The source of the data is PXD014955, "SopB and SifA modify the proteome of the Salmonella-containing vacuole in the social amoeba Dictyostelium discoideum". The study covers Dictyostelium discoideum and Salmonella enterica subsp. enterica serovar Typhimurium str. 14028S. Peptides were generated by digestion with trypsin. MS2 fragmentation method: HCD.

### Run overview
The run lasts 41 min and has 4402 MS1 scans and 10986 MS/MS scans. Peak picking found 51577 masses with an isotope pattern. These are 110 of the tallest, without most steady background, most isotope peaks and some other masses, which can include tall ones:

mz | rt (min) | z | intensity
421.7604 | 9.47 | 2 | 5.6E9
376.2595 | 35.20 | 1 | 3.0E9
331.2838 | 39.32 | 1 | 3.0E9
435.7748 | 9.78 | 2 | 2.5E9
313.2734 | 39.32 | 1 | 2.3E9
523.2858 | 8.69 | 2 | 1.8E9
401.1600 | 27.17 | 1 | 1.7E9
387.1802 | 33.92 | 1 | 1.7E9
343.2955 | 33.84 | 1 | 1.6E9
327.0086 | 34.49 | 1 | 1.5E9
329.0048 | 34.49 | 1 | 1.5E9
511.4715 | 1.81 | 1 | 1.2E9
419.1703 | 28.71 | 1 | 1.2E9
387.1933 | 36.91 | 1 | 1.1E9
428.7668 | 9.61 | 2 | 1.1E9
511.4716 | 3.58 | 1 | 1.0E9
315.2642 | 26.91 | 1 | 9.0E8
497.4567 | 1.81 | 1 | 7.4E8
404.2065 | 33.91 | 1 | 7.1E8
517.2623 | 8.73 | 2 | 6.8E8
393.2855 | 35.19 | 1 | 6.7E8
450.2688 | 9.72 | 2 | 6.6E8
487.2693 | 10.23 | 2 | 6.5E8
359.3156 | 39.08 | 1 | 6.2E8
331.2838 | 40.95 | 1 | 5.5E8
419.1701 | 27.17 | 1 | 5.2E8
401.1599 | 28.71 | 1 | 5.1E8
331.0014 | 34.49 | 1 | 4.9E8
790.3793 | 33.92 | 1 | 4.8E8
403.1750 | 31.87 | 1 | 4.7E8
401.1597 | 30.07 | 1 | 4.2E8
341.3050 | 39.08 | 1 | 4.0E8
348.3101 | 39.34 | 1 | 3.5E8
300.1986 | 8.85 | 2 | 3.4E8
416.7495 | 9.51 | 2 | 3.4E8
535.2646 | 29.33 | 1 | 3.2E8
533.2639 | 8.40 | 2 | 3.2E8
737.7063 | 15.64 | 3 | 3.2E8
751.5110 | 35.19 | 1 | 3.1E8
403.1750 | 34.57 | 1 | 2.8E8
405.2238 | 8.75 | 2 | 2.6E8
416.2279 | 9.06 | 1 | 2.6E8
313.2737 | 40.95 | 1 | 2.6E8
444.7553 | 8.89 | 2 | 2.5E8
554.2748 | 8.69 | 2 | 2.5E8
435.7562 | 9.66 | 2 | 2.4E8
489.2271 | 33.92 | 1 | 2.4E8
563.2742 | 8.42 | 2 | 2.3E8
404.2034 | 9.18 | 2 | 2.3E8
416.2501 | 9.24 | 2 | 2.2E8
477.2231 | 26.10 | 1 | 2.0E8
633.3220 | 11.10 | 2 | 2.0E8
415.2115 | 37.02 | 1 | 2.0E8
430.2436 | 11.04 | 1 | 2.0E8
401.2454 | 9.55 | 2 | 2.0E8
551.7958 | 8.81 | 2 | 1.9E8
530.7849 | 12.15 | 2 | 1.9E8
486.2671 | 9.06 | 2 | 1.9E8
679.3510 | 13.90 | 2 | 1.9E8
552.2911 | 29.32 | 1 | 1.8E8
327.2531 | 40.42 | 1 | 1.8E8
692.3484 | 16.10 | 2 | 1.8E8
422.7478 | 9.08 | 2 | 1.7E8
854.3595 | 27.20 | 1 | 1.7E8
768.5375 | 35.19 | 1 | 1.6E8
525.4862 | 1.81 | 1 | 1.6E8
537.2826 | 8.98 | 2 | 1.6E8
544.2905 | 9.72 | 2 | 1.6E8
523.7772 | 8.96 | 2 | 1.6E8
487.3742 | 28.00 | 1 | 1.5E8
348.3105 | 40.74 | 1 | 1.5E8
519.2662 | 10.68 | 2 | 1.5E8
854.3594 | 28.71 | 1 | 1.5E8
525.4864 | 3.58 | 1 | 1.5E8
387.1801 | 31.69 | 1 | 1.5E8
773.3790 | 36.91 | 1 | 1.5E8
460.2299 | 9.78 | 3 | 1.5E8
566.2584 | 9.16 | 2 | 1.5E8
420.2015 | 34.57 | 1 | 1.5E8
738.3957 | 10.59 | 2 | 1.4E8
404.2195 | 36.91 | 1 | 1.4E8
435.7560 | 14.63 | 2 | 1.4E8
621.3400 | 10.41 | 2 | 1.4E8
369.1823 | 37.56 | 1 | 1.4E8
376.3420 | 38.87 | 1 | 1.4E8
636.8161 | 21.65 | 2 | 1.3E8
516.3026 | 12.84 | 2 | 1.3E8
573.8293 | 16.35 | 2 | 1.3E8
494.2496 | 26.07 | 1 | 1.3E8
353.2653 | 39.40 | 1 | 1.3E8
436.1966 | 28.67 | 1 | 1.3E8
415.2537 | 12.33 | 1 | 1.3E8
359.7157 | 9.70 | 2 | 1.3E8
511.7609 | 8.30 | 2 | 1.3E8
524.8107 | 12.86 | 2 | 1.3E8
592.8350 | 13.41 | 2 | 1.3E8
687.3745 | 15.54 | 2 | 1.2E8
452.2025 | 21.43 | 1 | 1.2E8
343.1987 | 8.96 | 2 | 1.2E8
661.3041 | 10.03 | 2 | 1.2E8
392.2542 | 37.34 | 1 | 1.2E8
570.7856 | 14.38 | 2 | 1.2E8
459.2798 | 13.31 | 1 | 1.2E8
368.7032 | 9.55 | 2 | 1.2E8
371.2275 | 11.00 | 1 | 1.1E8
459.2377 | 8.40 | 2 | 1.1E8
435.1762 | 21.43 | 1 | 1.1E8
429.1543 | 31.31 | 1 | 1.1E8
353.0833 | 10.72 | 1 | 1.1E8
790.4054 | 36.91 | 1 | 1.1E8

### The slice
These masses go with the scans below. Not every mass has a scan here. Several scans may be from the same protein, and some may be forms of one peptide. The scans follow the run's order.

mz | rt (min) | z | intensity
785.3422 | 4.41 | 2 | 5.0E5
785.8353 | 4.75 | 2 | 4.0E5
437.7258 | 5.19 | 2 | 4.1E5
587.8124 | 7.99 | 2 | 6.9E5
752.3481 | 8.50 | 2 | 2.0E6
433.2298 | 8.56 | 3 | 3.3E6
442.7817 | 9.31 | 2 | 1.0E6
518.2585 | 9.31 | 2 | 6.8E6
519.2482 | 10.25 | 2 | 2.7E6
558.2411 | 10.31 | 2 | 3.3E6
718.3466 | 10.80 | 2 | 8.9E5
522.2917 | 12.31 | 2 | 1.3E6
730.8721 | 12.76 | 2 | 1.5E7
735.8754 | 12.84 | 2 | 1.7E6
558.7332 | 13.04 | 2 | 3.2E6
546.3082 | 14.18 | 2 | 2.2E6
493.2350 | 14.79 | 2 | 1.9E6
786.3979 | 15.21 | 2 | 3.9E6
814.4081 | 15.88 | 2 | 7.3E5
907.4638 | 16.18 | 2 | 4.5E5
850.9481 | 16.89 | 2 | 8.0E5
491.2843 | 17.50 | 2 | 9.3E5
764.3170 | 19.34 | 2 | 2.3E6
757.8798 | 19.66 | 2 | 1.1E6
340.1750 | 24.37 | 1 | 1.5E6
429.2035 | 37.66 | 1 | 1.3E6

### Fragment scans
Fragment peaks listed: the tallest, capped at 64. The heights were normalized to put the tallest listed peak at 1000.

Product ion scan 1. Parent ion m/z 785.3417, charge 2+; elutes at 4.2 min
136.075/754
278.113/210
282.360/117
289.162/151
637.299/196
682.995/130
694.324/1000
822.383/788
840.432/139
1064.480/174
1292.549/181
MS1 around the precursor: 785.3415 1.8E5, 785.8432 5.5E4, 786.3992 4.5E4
Potential peptides: {"YNNNNQQGGYQNR": "99%"}
From: Uncharacterized protein (DDB_G0290541, Q54FX9)
Peak annotations: y6 at 694.324 | y7 at 822.383 | immonium Y at 136.075 | b2 at 278.113 | y5 at 637.299 | y11 at 1292.549 | y9 at 1064.480 | y2 at 289.162

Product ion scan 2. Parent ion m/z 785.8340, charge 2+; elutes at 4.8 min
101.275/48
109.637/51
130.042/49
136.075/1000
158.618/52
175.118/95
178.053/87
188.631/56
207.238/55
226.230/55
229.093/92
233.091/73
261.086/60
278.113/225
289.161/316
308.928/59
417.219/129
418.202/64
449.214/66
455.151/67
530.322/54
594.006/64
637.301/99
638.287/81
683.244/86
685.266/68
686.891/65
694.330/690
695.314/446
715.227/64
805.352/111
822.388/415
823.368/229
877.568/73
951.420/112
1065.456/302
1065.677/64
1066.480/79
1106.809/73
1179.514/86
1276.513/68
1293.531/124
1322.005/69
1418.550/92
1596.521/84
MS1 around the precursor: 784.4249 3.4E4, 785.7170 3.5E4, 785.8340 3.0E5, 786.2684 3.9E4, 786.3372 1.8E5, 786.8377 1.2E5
Potential peptides: {"YNNNNQQ[Deamidated]GGYQNR": "45%", "YNNNNQ[Deamidated]QGGYQNR": "30%", "YNNNNQQGGYQ[Deamidated]NR": "20%"}
Too few site-determining ions to place the modification firmly.
From: Uncharacterized protein (DDB_G0290541, Q54FX9)
Peak annotations for the leading candidate: immonium Y at 136.075 | y6 at 694.330 | y2 at 289.161 | y9 at 1065.456 | y7 at 823.368 | b2 at 278.113 | y3 at 417.219 | y8 at 951.420 | y5 at 637.301 | y1 at 175.118 | int. NN at 229.093 | y10 at 1179.514 | y11-NH3 at 1276.513 | b2-NH3 at 261.086

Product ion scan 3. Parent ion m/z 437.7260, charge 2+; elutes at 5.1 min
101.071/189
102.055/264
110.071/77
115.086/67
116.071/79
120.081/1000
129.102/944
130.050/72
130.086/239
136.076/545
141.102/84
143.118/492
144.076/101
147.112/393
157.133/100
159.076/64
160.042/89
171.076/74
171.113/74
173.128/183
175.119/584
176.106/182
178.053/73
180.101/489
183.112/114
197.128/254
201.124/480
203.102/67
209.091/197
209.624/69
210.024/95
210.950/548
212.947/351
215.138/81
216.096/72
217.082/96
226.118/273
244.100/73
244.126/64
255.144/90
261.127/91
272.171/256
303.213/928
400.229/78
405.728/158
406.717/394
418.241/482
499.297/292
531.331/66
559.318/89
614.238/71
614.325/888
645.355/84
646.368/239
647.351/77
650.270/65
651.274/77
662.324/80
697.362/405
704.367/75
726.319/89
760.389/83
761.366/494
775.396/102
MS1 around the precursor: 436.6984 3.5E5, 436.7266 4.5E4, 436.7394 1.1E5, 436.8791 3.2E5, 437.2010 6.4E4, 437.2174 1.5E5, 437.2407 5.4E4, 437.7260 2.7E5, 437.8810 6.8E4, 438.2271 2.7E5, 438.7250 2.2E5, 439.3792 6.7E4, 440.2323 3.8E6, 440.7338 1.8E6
Potential peptides: {"IM[Oxidation]DVQPR": "99%"}
From: Myosin-K heavy chain (myoK, Q9XXV8)
Peak annotations: y5 at 614.325 | y1 at 175.119 | y6 at 761.366 | y6-CH4SO at 697.362 | y4 at 499.297 | y2 at 272.171 | b2-CH4SO at 197.128 | immonium Q at 101.071 | parent-CH4SO 2+ at 405.728 | b2 at 261.127 | y2-NH3 at 255.144 | y3 at 400.229

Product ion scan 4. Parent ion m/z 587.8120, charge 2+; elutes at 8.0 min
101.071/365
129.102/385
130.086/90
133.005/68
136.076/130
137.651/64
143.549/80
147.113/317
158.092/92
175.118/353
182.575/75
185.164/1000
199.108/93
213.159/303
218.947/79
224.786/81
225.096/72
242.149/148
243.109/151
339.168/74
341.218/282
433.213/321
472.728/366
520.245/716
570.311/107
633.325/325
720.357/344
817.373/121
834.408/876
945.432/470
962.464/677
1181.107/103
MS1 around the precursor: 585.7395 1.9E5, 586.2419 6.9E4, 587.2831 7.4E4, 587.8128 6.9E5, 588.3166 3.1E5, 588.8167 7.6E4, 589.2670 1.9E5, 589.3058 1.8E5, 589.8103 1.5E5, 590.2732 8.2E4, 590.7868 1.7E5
Potential peptides: {"VLQNSLSGNSR": "99%"}
From: Kinesin-related protein 11 (kif11, Q6S001)
Peak annotations: a2 at 185.164 | y8 at 834.408 | y5 at 520.245 | y9 at 962.464 | y9-NH3 at 945.432 | y9-H2O 2+ at 472.728 | immonium Q at 101.071 | y1 at 175.118 | y7 at 720.357 | y6 at 633.325 | y4 at 433.213 | b2 at 213.159 | b3 at 341.218 | int. QN at 243.109 | int. LQ at 242.149 | y8-NH3 at 817.373 | y1-NH3 at 158.092

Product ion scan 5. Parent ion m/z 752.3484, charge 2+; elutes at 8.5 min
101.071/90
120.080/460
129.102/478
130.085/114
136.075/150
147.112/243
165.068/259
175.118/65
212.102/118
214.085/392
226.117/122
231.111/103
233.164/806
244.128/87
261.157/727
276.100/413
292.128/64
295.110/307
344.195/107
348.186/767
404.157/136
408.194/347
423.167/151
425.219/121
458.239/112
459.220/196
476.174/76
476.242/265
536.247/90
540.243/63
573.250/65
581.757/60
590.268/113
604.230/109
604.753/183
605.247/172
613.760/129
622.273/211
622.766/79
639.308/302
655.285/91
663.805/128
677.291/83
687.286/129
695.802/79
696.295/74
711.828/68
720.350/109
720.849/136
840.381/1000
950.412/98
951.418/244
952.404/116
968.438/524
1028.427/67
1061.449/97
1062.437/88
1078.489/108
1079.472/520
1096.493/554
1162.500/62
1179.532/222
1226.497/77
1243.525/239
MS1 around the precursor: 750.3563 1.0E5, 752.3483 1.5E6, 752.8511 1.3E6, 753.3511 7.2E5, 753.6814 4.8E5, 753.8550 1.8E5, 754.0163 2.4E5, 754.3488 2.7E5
Potential peptides: {"IFM[Oxidation]QQSNYQSNK": "99%"}
From: Right handed beta helix domain-containing protein (DDB_G0276193, Q552D1)
Peak annotations: y7 at 840.381 | a2 at 233.164 | y3 at 348.186 | b2 at 261.157 | y9 at 1096.493 | y8 at 968.438 | y9-NH3 at 1079.472 | y1-H2O at 129.102 | immonium F at 120.080 | int. M[Oxidation]Q at 276.100 | b3 at 408.194 | int. FM[Oxidation] at 295.110 | y5 at 639.308 | y4 at 476.242 | y8-NH3 at 951.418 | y1 at 147.112 | b10 at 1243.525 | y10-CH4SO at 1179.532 | y10 2+ at 622.273 | y4-NH3 at 459.220 | int. FM[Oxidation]Q at 423.167 | immonium Y at 136.075 | int. M[Oxidation]QQ at 404.157 | parent-CH4SO 2+ 13C at 720.849 | y10-NH3 2+ at 613.760 | y11-NH3 2+ at 687.286 | y11-CH4SO 2+ at 663.805 | y1-NH3 at 130.085 | y10-CH4SO 2+ at 590.268 | y4-H2O at 458.239 | parent-CH4SO 2+ at 720.350 | y9-H2O at 1078.489 | b3-CH4SO at 344.195 | b4 at 536.247 | immonium Q at 101.071 | y2-NH3 at 244.128 | y11 2+ at 695.802 | b10-NH3 at 1226.497 | int. YQ at 292.128 | y9-NH3 2+ at 540.243

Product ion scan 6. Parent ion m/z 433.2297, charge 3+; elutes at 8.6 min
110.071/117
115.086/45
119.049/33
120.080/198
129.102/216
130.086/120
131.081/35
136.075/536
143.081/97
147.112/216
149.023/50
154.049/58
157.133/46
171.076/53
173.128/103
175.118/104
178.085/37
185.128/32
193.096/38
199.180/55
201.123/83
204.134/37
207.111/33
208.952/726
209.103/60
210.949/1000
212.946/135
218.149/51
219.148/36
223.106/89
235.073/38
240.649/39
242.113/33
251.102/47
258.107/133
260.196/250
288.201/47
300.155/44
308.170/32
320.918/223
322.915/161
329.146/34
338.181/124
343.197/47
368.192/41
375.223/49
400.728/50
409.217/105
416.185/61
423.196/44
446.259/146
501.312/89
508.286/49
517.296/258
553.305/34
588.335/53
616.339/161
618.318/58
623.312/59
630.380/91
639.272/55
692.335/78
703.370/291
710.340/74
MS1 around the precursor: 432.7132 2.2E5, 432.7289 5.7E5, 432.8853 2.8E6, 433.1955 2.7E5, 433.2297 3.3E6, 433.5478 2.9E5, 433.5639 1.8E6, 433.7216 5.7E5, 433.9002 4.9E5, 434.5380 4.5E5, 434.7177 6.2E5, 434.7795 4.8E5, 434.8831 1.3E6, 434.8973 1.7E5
Potential peptides: {"TVHAVDSAAADIK": "99%"}
From: Myosin-K heavy chain (myoK, Q9XXV8)
Peak annotations: y5 at 517.296 | y2 at 260.196 | y1 at 147.112 | y1-H2O at 129.102 | y4 at 446.259 | int. AAD at 258.107 | b3 at 338.181 | y1-NH3 at 130.086 | immonium H at 110.071 | b4 at 409.217 | a2 at 173.128 | b2 at 201.123 | b7-H2O at 692.335 | b7 at 710.340 | b6 at 623.312 | y6 at 588.335 | b5 at 508.286 | y3 at 375.223 | int. ADI at 300.155 | int. HAVD at 423.196 | int. AAAD at 329.146 | int. VHA at 308.170

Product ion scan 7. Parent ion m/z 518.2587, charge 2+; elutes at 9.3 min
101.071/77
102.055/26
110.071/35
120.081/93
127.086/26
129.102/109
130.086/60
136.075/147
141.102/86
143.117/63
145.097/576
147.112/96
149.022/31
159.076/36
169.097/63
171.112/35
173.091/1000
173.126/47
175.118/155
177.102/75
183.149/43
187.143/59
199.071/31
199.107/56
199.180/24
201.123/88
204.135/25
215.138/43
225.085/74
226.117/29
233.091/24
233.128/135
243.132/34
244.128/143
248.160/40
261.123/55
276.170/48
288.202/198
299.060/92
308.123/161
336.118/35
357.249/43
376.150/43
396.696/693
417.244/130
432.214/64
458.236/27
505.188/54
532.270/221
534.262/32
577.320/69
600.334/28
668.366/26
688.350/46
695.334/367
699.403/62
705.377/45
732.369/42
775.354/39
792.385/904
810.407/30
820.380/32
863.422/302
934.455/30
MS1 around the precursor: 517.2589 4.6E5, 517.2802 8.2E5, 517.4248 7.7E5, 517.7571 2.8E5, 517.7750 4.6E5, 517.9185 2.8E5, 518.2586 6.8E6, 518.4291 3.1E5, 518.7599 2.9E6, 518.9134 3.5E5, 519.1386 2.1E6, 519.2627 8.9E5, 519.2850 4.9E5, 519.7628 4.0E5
Potential peptides: {"TAAPYDEIR": "99%"}
From: Right handed beta helix domain-containing protein (DDB_G0276193, Q552D1)
Peak annotations: b2 at 173.091 | y6 at 792.385 | y6 2+ at 396.696 | a2 at 145.097 | y5 at 695.334 | y7 at 863.422 | y4 at 532.270 | y2 at 288.202 | y1 at 175.118 | immonium Y at 136.075 | b3 at 244.128 | int. PY-CO at 233.128 | y3 at 417.244 | int. AP-CO at 141.102 | y7 2+ at 432.214 | int. AP at 169.097 | int. PY at 261.123 | int. PYDE at 505.188 | int. PYD at 376.150 | int. EI-CO at 215.138 | y6-NH3 at 775.354 | int. EI at 243.132 | y8 at 934.455 | b3-H2O at 226.117 | immonium E at 102.055

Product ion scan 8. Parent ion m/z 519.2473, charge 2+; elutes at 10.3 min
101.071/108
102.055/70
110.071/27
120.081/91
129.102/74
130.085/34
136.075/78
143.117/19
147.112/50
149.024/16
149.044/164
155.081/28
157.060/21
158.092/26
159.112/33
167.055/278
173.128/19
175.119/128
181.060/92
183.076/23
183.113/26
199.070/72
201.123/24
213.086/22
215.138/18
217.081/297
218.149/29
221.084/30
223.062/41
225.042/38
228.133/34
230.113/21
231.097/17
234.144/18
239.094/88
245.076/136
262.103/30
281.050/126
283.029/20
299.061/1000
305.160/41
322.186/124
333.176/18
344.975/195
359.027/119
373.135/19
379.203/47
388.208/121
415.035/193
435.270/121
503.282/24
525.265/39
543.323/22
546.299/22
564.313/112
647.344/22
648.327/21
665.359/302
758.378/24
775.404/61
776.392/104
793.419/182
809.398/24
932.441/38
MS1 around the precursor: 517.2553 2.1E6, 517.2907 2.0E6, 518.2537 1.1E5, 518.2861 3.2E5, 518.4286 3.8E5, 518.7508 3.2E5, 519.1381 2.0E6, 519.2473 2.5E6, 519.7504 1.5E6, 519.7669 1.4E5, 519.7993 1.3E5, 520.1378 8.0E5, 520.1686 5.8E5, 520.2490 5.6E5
Potential peptides: {"DEQTEIFR": "99%"}
From: Myosin-K heavy chain (myoK, Q9XXV8)
Peak annotations: y5 at 665.359 | a2 at 217.081 | y6 at 793.419 | b2 at 245.076 | y1 at 175.119 | y2 at 322.186 | y6-H2O 2+ at 388.208 | y3 at 435.270 | y4 at 564.313 | immonium Q at 101.071 | y6-NH3 at 776.392 | immonium F at 120.081 | immonium E at 102.055 | y6-H2O at 775.404 | y2-NH3 at 305.160 | y1-NH3 at 158.092 | y4-H2O at 546.299 | y5-H2O at 647.344 | y5-NH3 at 648.327 | b3 at 373.135

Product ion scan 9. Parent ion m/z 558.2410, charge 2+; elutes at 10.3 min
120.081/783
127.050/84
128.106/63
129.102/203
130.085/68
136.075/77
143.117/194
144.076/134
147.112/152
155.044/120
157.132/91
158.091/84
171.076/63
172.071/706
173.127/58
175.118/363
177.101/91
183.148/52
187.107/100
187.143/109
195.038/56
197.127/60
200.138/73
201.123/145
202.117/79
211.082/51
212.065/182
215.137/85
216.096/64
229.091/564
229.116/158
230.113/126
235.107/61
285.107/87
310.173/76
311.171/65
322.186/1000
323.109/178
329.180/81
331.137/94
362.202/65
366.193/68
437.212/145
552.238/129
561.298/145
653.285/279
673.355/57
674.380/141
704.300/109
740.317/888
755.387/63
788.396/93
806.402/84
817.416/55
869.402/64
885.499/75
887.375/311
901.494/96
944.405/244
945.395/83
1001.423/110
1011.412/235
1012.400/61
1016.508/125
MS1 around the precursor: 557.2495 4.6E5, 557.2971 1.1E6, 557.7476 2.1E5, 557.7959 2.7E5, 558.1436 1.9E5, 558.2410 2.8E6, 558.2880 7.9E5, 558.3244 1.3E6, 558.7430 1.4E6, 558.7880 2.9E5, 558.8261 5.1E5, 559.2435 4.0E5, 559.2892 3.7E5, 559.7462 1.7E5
Potential peptides: {"NGGFSTDDFR": "99%"}
From: Right handed beta helix domain-containing protein (DDB_G0276193, Q552D1)
Peak annotations: y2 at 322.186 | y6 at 740.317 | immonium F at 120.081 | b2 at 172.071 | b3 at 229.091 | y1 at 175.118 | y5 at 653.285 | y8 at 944.405 | b3-NH3 at 212.065 | y3 at 437.212 | a2 at 144.076 | y4 at 552.238 | b2-NH3 at 155.044 | y9 at 1001.423 | y1-NH3 at 158.091 | int. FS at 235.107 | b3-H2O at 211.082
Probable second peptide in the scan: LTNLLAQGTGK, 2+, precursor 558.32. Ions: y1 at 147.112 | b2 at 215.137 | b3 at 329.180 | y4 at 362.202 | y6 at 561.298 | y7 at 674.380

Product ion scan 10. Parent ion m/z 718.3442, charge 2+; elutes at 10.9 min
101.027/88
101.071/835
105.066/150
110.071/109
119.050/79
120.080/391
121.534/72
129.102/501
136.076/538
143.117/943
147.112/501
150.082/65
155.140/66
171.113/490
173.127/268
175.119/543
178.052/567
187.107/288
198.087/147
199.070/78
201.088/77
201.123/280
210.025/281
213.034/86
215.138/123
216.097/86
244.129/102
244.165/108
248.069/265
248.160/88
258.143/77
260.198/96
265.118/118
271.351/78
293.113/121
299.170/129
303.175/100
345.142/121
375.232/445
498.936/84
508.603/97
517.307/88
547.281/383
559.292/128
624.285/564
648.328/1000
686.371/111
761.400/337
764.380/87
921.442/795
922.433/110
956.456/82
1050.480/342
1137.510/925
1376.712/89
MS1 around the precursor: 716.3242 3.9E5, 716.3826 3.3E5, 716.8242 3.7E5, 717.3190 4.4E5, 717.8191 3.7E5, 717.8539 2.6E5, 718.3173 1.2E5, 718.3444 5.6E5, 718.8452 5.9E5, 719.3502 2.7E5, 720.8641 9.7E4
Potential peptides: {"GLQSEC[Carbamidomethyl]ITGDSLR": "99%"}
From: Myosin heavy chain kinase C (mhkC, Q8MY12)
Peak annotations: y6 at 648.328 | a2 at 143.117 | y10 at 1137.510 | immonium Q at 101.071 | y8 at 921.442 | y11-H2O 2+ at 624.285 | y1 at 175.119 | b2 at 171.113 | y3 at 375.232 | y5 at 547.281 | y9 at 1050.480 | int. SL at 201.123 | int. SL-CO at 173.127 | int. QS-H2O at 198.087 | b3 at 299.170 | int. IT at 215.138 | int. QSE at 345.142 | int. QS at 216.097

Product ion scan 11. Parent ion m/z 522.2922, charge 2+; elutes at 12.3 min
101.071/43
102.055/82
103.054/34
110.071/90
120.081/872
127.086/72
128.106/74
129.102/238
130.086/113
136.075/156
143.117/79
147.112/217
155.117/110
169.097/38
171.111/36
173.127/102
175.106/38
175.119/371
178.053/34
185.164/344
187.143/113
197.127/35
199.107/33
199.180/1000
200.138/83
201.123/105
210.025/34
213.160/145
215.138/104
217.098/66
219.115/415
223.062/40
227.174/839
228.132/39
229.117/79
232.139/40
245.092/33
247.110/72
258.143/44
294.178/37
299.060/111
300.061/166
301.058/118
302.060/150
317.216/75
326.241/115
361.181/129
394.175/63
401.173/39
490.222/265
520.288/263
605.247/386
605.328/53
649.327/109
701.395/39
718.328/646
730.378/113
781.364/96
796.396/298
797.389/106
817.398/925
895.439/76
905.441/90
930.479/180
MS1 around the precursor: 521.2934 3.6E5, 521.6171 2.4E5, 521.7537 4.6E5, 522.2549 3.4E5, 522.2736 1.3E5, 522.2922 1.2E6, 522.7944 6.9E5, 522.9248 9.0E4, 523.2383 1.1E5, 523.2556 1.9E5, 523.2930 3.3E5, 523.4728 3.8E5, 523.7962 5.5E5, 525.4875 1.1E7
Potential peptides: {"ILVLDEADR": "99%"}
From: Probable ATP-dependent RNA helicase ddx10 (ddx10, Q54Q94)
Peak annotations: a2 at 199.180 | y7 at 817.398 | b2 at 227.174 | y6 at 718.328 | y5 at 605.247 | y1 at 175.119 | int. LV-CO at 185.164 | y4 at 490.222 | y8 at 930.479 | int. LV at 213.160 | y3 at 361.181 | b3 at 326.241 | int. LD-CO at 201.123 | immonium E at 102.055 | int. LD at 229.117

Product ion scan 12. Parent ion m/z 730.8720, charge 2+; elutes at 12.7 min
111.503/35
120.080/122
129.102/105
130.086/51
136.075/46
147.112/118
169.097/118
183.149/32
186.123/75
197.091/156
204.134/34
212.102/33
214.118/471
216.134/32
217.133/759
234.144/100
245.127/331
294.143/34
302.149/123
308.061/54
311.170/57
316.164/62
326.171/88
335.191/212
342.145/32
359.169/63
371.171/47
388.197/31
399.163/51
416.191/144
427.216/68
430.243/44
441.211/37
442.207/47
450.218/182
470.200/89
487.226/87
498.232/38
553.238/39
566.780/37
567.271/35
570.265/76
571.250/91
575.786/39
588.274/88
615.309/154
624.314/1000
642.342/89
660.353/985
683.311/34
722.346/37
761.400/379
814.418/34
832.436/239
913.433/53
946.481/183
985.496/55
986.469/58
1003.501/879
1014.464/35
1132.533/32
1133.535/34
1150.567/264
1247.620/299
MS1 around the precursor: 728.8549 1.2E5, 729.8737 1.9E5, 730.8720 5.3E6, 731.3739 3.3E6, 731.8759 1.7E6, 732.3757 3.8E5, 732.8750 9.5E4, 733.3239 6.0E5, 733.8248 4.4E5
Potential peptides: {"VNPFGNATPIDTSK": "99%"}
From: Uncharacterized protein (DDB_G0290541, Q54FX9)
Peak annotations: y12 2+ at 624.314 | y6 at 660.353 | y10 at 1003.501 | int. PF-CO at 217.133 | b2 at 214.118 | y7 at 761.400 | int. PF at 245.127 | y12 at 1247.620 | y11 at 1150.567 | y8 at 832.436 | y3 at 335.191 | y9 at 946.481 | y4 at 450.218 | b2-NH3 at 197.091 | y12-H2O 2+ at 615.309 | int. NPFG at 416.191 | int. PFG at 302.149 | immonium F at 120.080 | y1 at 147.112 | y1-H2O at 129.102 | y2 at 234.144 | y6-H2O at 642.342 | int. PFGNAT at 588.274 | int. PID at 326.171 | int. PFGNA at 487.226 | a2 at 186.123 | int. TPID at 427.216 | int. NPF at 359.169 | y10-NH3 at 986.469 | b3 at 311.170 | y10-H2O at 985.496 | y1-NH3 at 130.086 | y11 2+ at 575.786 | b5-NH3 at 498.232 | b4-NH3 at 441.211 | y11-H2O 2+ at 566.780 | y11-NH3 2+ at 567.271 | b3-NH3 at 294.143 | y11-NH3 at 1133.535 | b7-NH3 at 683.311 | int. NP at 212.102 | y2-H2O at 216.134

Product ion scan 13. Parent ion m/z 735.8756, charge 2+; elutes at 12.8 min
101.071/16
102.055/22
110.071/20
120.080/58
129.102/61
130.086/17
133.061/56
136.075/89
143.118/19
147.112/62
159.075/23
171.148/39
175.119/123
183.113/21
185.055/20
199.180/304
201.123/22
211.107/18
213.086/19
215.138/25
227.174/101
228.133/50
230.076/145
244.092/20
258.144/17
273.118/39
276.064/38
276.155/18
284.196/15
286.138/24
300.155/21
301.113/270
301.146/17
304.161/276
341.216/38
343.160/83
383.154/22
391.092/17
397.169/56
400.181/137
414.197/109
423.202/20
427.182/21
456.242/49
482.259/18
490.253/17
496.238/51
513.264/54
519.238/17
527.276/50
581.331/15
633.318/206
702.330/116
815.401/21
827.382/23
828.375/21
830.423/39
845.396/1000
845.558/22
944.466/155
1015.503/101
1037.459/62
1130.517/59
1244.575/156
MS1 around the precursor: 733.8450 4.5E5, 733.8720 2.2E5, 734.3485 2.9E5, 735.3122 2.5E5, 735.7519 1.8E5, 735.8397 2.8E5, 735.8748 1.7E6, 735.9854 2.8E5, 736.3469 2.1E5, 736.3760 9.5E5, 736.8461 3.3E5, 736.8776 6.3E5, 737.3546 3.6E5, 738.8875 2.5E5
Potential peptides: {"LINDAVPDTIDER": "99%"}
From: Fimbrin (fimA, P54680)
Peak annotations: y7 at 845.396 | a2 at 199.180 | y2 at 304.161 | int. NDA at 301.113 | y5 at 633.318 | y11 at 1244.575 | y8 at 944.466 | int. ND at 230.076 | int. NDAV at 400.181 | y1 at 175.119 | y7-H2O 2+ at 414.197 | b2 at 227.174 | y9 at 1015.503 | int. IND at 343.160 | y10 at 1130.517 | int. IN at 228.133 | b5 at 527.276 | b4 at 456.242 | b3 at 341.216 | int. TI at 215.138 | int. DAV at 286.138 | y7-H2O at 827.382 | immonium E at 102.055 | y7-NH3 at 828.375 | y7 2+ at 423.202 | int. PD at 213.086

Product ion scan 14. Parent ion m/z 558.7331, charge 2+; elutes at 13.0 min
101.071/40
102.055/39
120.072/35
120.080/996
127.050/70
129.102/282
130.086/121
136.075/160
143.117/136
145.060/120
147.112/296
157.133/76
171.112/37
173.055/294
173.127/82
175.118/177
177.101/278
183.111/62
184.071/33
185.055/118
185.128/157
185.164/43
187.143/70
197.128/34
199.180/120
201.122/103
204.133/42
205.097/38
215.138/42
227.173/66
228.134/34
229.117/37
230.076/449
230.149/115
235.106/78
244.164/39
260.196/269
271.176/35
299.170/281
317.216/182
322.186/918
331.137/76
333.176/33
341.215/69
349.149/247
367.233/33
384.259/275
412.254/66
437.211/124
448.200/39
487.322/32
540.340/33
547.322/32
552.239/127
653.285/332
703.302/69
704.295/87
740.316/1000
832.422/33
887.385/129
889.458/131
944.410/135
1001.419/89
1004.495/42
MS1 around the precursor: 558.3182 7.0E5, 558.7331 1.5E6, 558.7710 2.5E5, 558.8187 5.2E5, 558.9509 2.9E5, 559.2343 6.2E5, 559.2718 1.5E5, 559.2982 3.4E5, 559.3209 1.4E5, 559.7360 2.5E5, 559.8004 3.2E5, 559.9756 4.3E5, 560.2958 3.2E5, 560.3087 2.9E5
Relative to scan 9, the neutral mass is about 0.98 Da heavier. Recurring here: scan 9's y1, y2, y3, y4, y5, y6, y8 and y9. Moved by the same mass: that scan's b2 to 173.055, b3 to 230.076.
Potential peptides: {"N[Deamidated]GGFSTDDFR": "99%"}
From: Right handed beta helix domain-containing protein (DDB_G0276193, Q552D1)
Peak annotations: y6 at 740.316 | immonium F at 120.080 | y2 at 322.186 | b3 at 230.076 | y5 at 653.285 | b2 at 173.055 | int. GF-CO at 177.101 | int. GGFS at 349.149 | y1 at 175.118 | y8 at 944.410 | y7 at 887.385 | y4 at 552.239 | y3 at 437.211 | a2 at 145.060 | y9 at 1001.419 | int. FS at 235.106 | int. GF at 205.097

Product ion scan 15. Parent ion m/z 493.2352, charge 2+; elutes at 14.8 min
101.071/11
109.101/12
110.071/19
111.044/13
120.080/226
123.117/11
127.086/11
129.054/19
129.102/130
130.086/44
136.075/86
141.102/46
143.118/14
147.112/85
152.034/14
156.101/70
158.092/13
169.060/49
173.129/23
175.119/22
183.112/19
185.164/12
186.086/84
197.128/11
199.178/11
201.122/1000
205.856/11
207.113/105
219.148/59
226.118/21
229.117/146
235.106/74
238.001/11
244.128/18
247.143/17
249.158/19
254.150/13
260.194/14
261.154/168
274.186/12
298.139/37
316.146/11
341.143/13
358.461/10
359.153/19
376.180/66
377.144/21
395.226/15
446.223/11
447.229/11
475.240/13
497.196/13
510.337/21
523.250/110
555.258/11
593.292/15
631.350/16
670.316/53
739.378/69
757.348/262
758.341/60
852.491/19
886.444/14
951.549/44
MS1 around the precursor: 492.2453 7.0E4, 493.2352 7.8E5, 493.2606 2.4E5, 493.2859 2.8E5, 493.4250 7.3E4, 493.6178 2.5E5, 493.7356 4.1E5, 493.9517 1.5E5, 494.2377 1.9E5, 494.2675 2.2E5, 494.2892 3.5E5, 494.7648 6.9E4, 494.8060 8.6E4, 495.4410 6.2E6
Potential peptides: {"DISFFDNK": "99%"}
From: Myosin-K heavy chain (myoK, Q9XXV8)
Peak annotations: a2 at 201.122 | y6 at 757.348 | immonium F at 120.080 | y2 at 261.154 | b2 at 229.117 | y1-H2O at 129.102 | y4 at 523.250 | int. SF-CO at 207.113 | y1 at 147.112 | int. SF at 235.106 | y3 at 376.180 | y5 at 670.316 | y1-NH3 at 130.086 | b3-H2O at 298.139 | int. FDN at 377.144 | y3-NH3 at 359.153 | y2-NH3 at 244.128 | b3 at 316.146

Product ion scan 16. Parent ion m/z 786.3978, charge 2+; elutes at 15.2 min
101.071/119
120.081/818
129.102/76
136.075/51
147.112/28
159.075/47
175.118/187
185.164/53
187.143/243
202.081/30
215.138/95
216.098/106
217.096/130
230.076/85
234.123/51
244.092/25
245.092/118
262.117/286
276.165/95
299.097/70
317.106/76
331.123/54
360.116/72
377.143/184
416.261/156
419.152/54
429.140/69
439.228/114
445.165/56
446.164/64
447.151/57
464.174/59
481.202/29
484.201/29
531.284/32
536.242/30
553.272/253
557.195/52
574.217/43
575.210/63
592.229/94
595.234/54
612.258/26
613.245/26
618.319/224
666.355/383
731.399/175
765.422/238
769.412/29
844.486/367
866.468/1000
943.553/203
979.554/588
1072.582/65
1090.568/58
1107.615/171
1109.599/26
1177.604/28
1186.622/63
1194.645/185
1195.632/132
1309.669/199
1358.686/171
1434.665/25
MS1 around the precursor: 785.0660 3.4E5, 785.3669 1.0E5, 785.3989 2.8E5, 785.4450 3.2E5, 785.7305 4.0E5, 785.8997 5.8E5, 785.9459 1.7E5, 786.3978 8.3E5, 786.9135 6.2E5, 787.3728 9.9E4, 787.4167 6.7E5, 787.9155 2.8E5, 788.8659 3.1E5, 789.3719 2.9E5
Potential peptides: {"FNDSQITVLNYTR via the M+1 peak": "99%"}
From: Uncharacterized protein (DDB_G0290541, Q54FX9)
Peak annotations: y7 at 866.468 | immonium F at 120.081 | y8 at 979.554 | y5 at 666.355 | b2 at 262.117 | y4 at 553.272 | int. IT-CO at 187.143 | y6 at 765.422 | y11 at 1309.669 | y1 at 175.118 | y10 at 1194.645 | b3 at 377.143 | y9 at 1107.615 | immonium Q at 101.071 | b2-NH3 at 245.092 | y3 at 439.228 | int. SQ at 216.098 | int. IT at 215.138 | y2 at 276.165 | b5 at 592.229 | int. ND at 230.076 | int. NDS at 317.106 | b3-NH3 at 360.116 | int. NDS-H2O at 299.097 | b4-H2O at 446.164 | b5-NH3 at 575.210 | b4 at 464.174 | b4-NH3 at 447.151 | int. NDSQ at 445.165 | int. DSQ at 331.123 | a2 at 234.123 | immonium Y at 136.075 | b5-H2O at 574.217 | y4-NH3 at 536.242 | int. ND-CO at 202.081 | y10-NH3 at 1177.604

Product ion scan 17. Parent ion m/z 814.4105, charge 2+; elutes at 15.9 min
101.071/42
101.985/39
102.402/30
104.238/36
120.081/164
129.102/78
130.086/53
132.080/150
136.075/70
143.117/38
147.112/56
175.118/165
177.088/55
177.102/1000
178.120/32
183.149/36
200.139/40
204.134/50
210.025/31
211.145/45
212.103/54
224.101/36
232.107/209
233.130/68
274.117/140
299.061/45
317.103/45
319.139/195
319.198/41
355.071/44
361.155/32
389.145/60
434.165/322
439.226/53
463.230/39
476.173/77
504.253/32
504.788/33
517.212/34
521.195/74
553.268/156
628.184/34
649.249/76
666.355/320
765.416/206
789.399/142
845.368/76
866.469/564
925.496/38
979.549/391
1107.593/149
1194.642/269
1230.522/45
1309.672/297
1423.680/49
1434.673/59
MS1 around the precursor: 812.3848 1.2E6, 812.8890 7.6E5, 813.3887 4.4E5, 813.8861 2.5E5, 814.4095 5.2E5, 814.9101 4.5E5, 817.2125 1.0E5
Potential peptides: {"[Carbamidomethyl]-FNDSQITVLNYTR": "70%", "something unlisted": "30%"}
From: Uncharacterized protein (DDB_G0290541, Q54FX9), if the peptide is right
Peak annotations: a1 at 177.102 | y7 at 866.469 | y8 at 979.549 | b3 at 434.165 | y5 at 666.355 | y11 at 1309.672 | y10 at 1194.642 | y6 at 765.416 | b2 at 319.139 | y1 at 175.118 | immonium F at 120.081 | y4 at 553.268 | y9 at 1107.593 | b7-H2O at 845.368 | b5 at 649.249 | b4 at 521.195 | immonium Y at 136.075 | y3 at 439.226 | immonium Q at 101.071

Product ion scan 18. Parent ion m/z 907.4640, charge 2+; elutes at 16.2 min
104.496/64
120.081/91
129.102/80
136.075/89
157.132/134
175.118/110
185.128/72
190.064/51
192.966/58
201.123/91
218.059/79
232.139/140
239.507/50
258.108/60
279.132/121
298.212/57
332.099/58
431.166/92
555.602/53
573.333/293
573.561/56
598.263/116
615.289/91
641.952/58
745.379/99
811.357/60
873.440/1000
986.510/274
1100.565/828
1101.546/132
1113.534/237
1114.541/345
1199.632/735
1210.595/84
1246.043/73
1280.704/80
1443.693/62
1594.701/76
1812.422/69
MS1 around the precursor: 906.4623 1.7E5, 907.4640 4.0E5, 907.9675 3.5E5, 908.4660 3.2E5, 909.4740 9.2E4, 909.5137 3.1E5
Potential peptides: {"AIGC[Carbamidomethyl]NVVNIGAGDLVEGR": "99%"}
From: Fimbrin (fimA, P54680)
Peak annotations: y9 at 873.440 | y11 at 1100.565 | y12 at 1199.632 | y5 at 573.333 | y2 at 232.139 | a2 at 157.132 | b6-NH3 at 598.263 | y1 at 175.118 | y7 at 745.379 | int. GC[Carbamidomethyl]NV at 431.166 | b6 at 615.289 | int. GC[Carbamidomethyl] at 218.059 | b2 at 185.128 | int. GC[Carbamidomethyl]N at 332.099 | int. GC[Carbamidomethyl]-CO at 190.064

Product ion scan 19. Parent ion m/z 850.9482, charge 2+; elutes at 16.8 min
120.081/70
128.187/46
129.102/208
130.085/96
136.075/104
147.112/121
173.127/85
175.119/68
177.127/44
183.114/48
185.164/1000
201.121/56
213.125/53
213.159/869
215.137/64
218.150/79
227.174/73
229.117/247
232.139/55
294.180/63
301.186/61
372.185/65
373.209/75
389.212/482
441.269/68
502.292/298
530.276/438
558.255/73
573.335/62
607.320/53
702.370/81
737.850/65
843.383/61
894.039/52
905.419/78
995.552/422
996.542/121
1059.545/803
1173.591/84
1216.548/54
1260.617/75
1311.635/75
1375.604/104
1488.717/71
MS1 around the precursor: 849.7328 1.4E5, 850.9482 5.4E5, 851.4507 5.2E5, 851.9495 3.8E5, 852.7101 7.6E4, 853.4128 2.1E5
Potential peptides: {"VILDSNPLM[Oxidation]EAIGNAK": "99%"}
From: Myosin-K heavy chain (myoK, Q9XXV8)
Peak annotations: a2 at 185.164 | b2 at 213.159 | y10 at 1059.545 | y4 at 389.212 | y10 2+ at 530.276 | y10-CH4SO at 995.552 | y5 at 502.292 | int. LD at 229.117 | y1-H2O at 129.102 | y1 at 147.112 | y1-NH3 at 130.085 | y11 at 1173.591 | y7 at 702.370 | y2 at 218.150 | y12 at 1260.617 | int. PLM[Oxidation]EA at 558.255 | int. IL at 227.174 | y14 at 1488.717 | b4 at 441.269 | y4-NH3 at 372.185 | y6 at 573.335 | y2-NH3 at 201.121

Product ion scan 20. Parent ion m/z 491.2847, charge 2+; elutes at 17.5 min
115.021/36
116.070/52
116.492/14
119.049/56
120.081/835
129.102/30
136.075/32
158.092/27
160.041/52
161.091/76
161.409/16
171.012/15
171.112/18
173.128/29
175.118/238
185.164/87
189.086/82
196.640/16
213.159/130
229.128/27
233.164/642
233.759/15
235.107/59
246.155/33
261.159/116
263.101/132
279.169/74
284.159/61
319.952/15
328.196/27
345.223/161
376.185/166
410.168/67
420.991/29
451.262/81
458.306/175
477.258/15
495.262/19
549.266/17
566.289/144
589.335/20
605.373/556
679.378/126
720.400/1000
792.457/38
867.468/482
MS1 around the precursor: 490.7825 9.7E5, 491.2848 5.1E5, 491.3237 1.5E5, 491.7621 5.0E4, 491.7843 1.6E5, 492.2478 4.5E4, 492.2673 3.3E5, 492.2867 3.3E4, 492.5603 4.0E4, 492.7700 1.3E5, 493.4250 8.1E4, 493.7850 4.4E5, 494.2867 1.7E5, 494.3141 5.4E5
Potential peptides: {"IFDFIVAR via the M+1 peak": "99%"}
From: Myosin-K heavy chain (myoK, Q9XXV8)
Peak annotations: y6 at 720.400 | immonium F at 120.081 | a2 at 233.164 | y5 at 605.373 | y7 at 867.468 | y1 at 175.118 | y4 at 458.306 | b3 at 376.185 | y3 at 345.223 | int. FD at 263.101 | int. IV at 213.159 | b2 at 261.159 | int. IV-CO at 185.164 | int. FDF at 410.168 | int. FD-CO at 235.107 | y2 at 246.155 | y2-NH3 at 229.128 | y3-NH3 at 328.196 | y1-NH3 at 158.092 | int. VA at 171.112

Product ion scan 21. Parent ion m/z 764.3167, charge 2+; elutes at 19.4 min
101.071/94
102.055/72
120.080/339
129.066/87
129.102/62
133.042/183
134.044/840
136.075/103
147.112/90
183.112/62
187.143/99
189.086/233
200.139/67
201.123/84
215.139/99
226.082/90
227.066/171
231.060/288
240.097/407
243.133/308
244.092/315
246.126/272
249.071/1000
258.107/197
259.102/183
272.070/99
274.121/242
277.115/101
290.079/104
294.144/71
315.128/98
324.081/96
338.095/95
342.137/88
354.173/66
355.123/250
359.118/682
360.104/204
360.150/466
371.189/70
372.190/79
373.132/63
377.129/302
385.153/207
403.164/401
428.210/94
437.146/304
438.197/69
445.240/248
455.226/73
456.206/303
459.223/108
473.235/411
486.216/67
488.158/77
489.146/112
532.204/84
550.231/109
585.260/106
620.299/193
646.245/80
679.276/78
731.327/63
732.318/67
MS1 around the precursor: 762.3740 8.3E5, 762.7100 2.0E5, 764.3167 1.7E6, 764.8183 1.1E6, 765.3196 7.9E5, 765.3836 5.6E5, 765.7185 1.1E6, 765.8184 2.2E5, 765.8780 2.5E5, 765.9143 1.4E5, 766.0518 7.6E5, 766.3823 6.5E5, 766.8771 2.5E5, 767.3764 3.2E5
Potential peptides: {"TSGNIFEC[Carbamidomethyl]LEQDD": "99%"}
From: Uncharacterized protein (DDB_G0290541, Q54FX9)
Peak annotations: y2 at 249.071 | y1 at 134.044 | y3-H2O at 359.118 | b4 at 360.150 | b5 at 473.235 | int. EQ-H2O at 240.097 | int. EC[Carbamidomethyl]L at 403.164 | immonium F at 120.080 | int. QD at 244.092 | int. LE at 243.133 | int. FEC[Carbamidomethyl] at 437.146 | b5-NH3 at 456.206 | y3 at 377.129 | y2-H2O at 231.060 | int. C[Carbamidomethyl]L-CO at 246.126 | int. EQD-H2O at 355.123 | a5 at 445.240 | int. C[Carbamidomethyl]L at 274.121 | b2 at 189.086 | int. EC[Carbamidomethyl]L-H2O at 385.153 | y3-NH3 at 360.104 | int. EQ at 258.107 | b6 at 620.299 | immonium C(cam) at 133.042 | int. SGN at 259.102 | y4-NH3 at 489.146 | int. IFEC[Carbamidomethyl] at 550.231 | int. EC[Carbamidomethyl] at 290.079 | int. FE at 277.115 | int. LE-CO at 215.139 | int. EC[Carbamidomethyl]-H2O at 272.070 | immonium Q at 101.071 | b4-H2O at 342.137 | int. EC[Carbamidomethyl]LE at 532.204 | y4-H2O at 488.158 | b5-H2O at 455.226 | immonium E at 102.055 | int. LEQ at 371.189 | int. LEQD at 486.216 | b7-NH3 at 732.318 | int. EQD at 373.132 | b7-H2O at 731.327

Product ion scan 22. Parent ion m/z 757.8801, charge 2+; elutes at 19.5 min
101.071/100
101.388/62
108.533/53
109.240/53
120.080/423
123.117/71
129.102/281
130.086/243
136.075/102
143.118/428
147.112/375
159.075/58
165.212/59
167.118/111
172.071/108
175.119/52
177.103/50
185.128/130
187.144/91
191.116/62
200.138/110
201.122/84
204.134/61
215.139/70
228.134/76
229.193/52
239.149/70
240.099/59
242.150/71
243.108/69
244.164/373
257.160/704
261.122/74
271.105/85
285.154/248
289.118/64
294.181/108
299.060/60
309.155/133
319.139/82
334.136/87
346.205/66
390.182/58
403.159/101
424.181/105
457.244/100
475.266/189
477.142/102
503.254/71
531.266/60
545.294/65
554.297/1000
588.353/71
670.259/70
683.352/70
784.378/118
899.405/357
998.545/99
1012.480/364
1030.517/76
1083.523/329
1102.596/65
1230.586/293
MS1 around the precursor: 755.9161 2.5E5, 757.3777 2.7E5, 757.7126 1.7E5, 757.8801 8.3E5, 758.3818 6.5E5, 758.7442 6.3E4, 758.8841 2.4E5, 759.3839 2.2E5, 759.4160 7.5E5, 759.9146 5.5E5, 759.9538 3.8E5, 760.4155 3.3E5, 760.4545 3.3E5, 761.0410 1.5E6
Potential peptides: {"GGGIFALDTEPYFK": "99%"}
From: Right handed beta helix domain-containing protein (DDB_G0276193, Q552D1)
Peak annotations: y4 at 554.297 | a4 at 257.160 | immonium F at 120.080 | y1 at 147.112 | y8 at 1012.480 | y7 at 899.405 | y9 at 1083.523 | y10 at 1230.586 | y1-H2O at 129.102 | b4 at 285.154 | y1-NH3 at 130.086 | a6 at 475.266 | int. AL at 185.128 | y6 at 784.378 | b3 at 172.071 | y2 at 294.181 | immonium Y at 136.075 | y3 at 457.244 | int. GGI at 228.134 | int. PY at 261.122 | b6 at 503.254 | y5 at 683.352

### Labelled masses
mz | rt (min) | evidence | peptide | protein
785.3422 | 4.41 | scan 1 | YNNNNQQGGYQNR | Uncharacterized protein (Q54FX9)
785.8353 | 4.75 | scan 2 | YNNNNQQ[Deamidated]GGYQNR (site uncertain) | Uncharacterized protein (Q54FX9)
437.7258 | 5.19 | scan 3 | IM[Oxidation]DVQPR | myoK
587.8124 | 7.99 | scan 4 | VLQNSLSGNSR | kif11
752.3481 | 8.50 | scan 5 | IFM[Oxidation]QQSNYQSNK | Right handed beta helix domain-containing protein (Q552D1)
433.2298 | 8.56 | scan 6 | TVHAVDSAAADIK | myoK
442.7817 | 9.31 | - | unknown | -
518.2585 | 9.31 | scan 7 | TAAPYDEIR | Right handed beta helix domain-containing protein (Q552D1)
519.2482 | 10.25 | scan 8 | DEQTEIFR | myoK
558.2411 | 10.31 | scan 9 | NGGFSTDDFR | Right handed beta helix domain-containing protein (Q552D1)
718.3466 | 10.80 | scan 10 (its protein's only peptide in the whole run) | GLQSEC[Carbamidomethyl]ITGDSLR | mhkC (rests on one peptide)
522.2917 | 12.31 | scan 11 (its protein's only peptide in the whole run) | ILVLDEADR | ddx10 (rests on one peptide)
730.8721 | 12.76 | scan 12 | VNPFGNATPIDTSK | Uncharacterized protein (Q54FX9)
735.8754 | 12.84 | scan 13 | LINDAVPDTIDER | fimA
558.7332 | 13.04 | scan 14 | N[Deamidated]GGFSTDDFR | Right handed beta helix domain-containing protein (Q552D1)
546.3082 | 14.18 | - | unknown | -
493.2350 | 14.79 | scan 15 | DISFFDNK | myoK
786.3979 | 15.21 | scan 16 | FNDSQITVLNYTR via the M+1 peak | Uncharacterized protein (Q54FX9)
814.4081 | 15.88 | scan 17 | [Carbamidomethyl]-FNDSQITVLNYTR (uncertain) | Uncharacterized protein (Q54FX9), if the peptide is right
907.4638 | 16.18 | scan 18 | AIGC[Carbamidomethyl]NVVNIGAGDLVEGR | fimA
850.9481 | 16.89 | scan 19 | VILDSNPLM[Oxidation]EAIGNAK | myoK
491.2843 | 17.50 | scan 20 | IFDFIVAR via the M+1 peak | myoK
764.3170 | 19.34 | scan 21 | TSGNIFEC[Carbamidomethyl]LEQDD | Uncharacterized protein (Q54FX9)
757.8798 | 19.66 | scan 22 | GGGIFALDTEPYFK | Right handed beta helix domain-containing protein (Q552D1)
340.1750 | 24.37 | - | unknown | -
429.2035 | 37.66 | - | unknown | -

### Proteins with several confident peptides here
- Scans 1, 2, 12, 16 and 21: 4 peptides of Uncharacterized protein (DDB_G0290541, Q54FX9). These scans cover residues 134-146, 279-291, 323-336 and 453-465 of its 465 residues. Scan 17 may belong here too.
- Scans 3, 6, 8, 15, 19 and 20: 6 peptides of Myosin-K heavy chain (myoK, Q9XXV8). These scans cover residues 274-289, 399-406, 490-497, 564-571, 595-607 and 770-776 of its 858 residues.
- Scans 5, 7, 9, 14 and 22: 4 peptides of Right handed beta helix domain-containing protein (DDB_G0276193, Q552D1). These scans cover residues 171-180, 353-364, 368-381 and 500-508 of its 520 residues.
- Scans 13 and 18: 2 peptides of Fimbrin (fimA, P54680). These scans cover residues 162-174 and 199-216 of its 610 residues.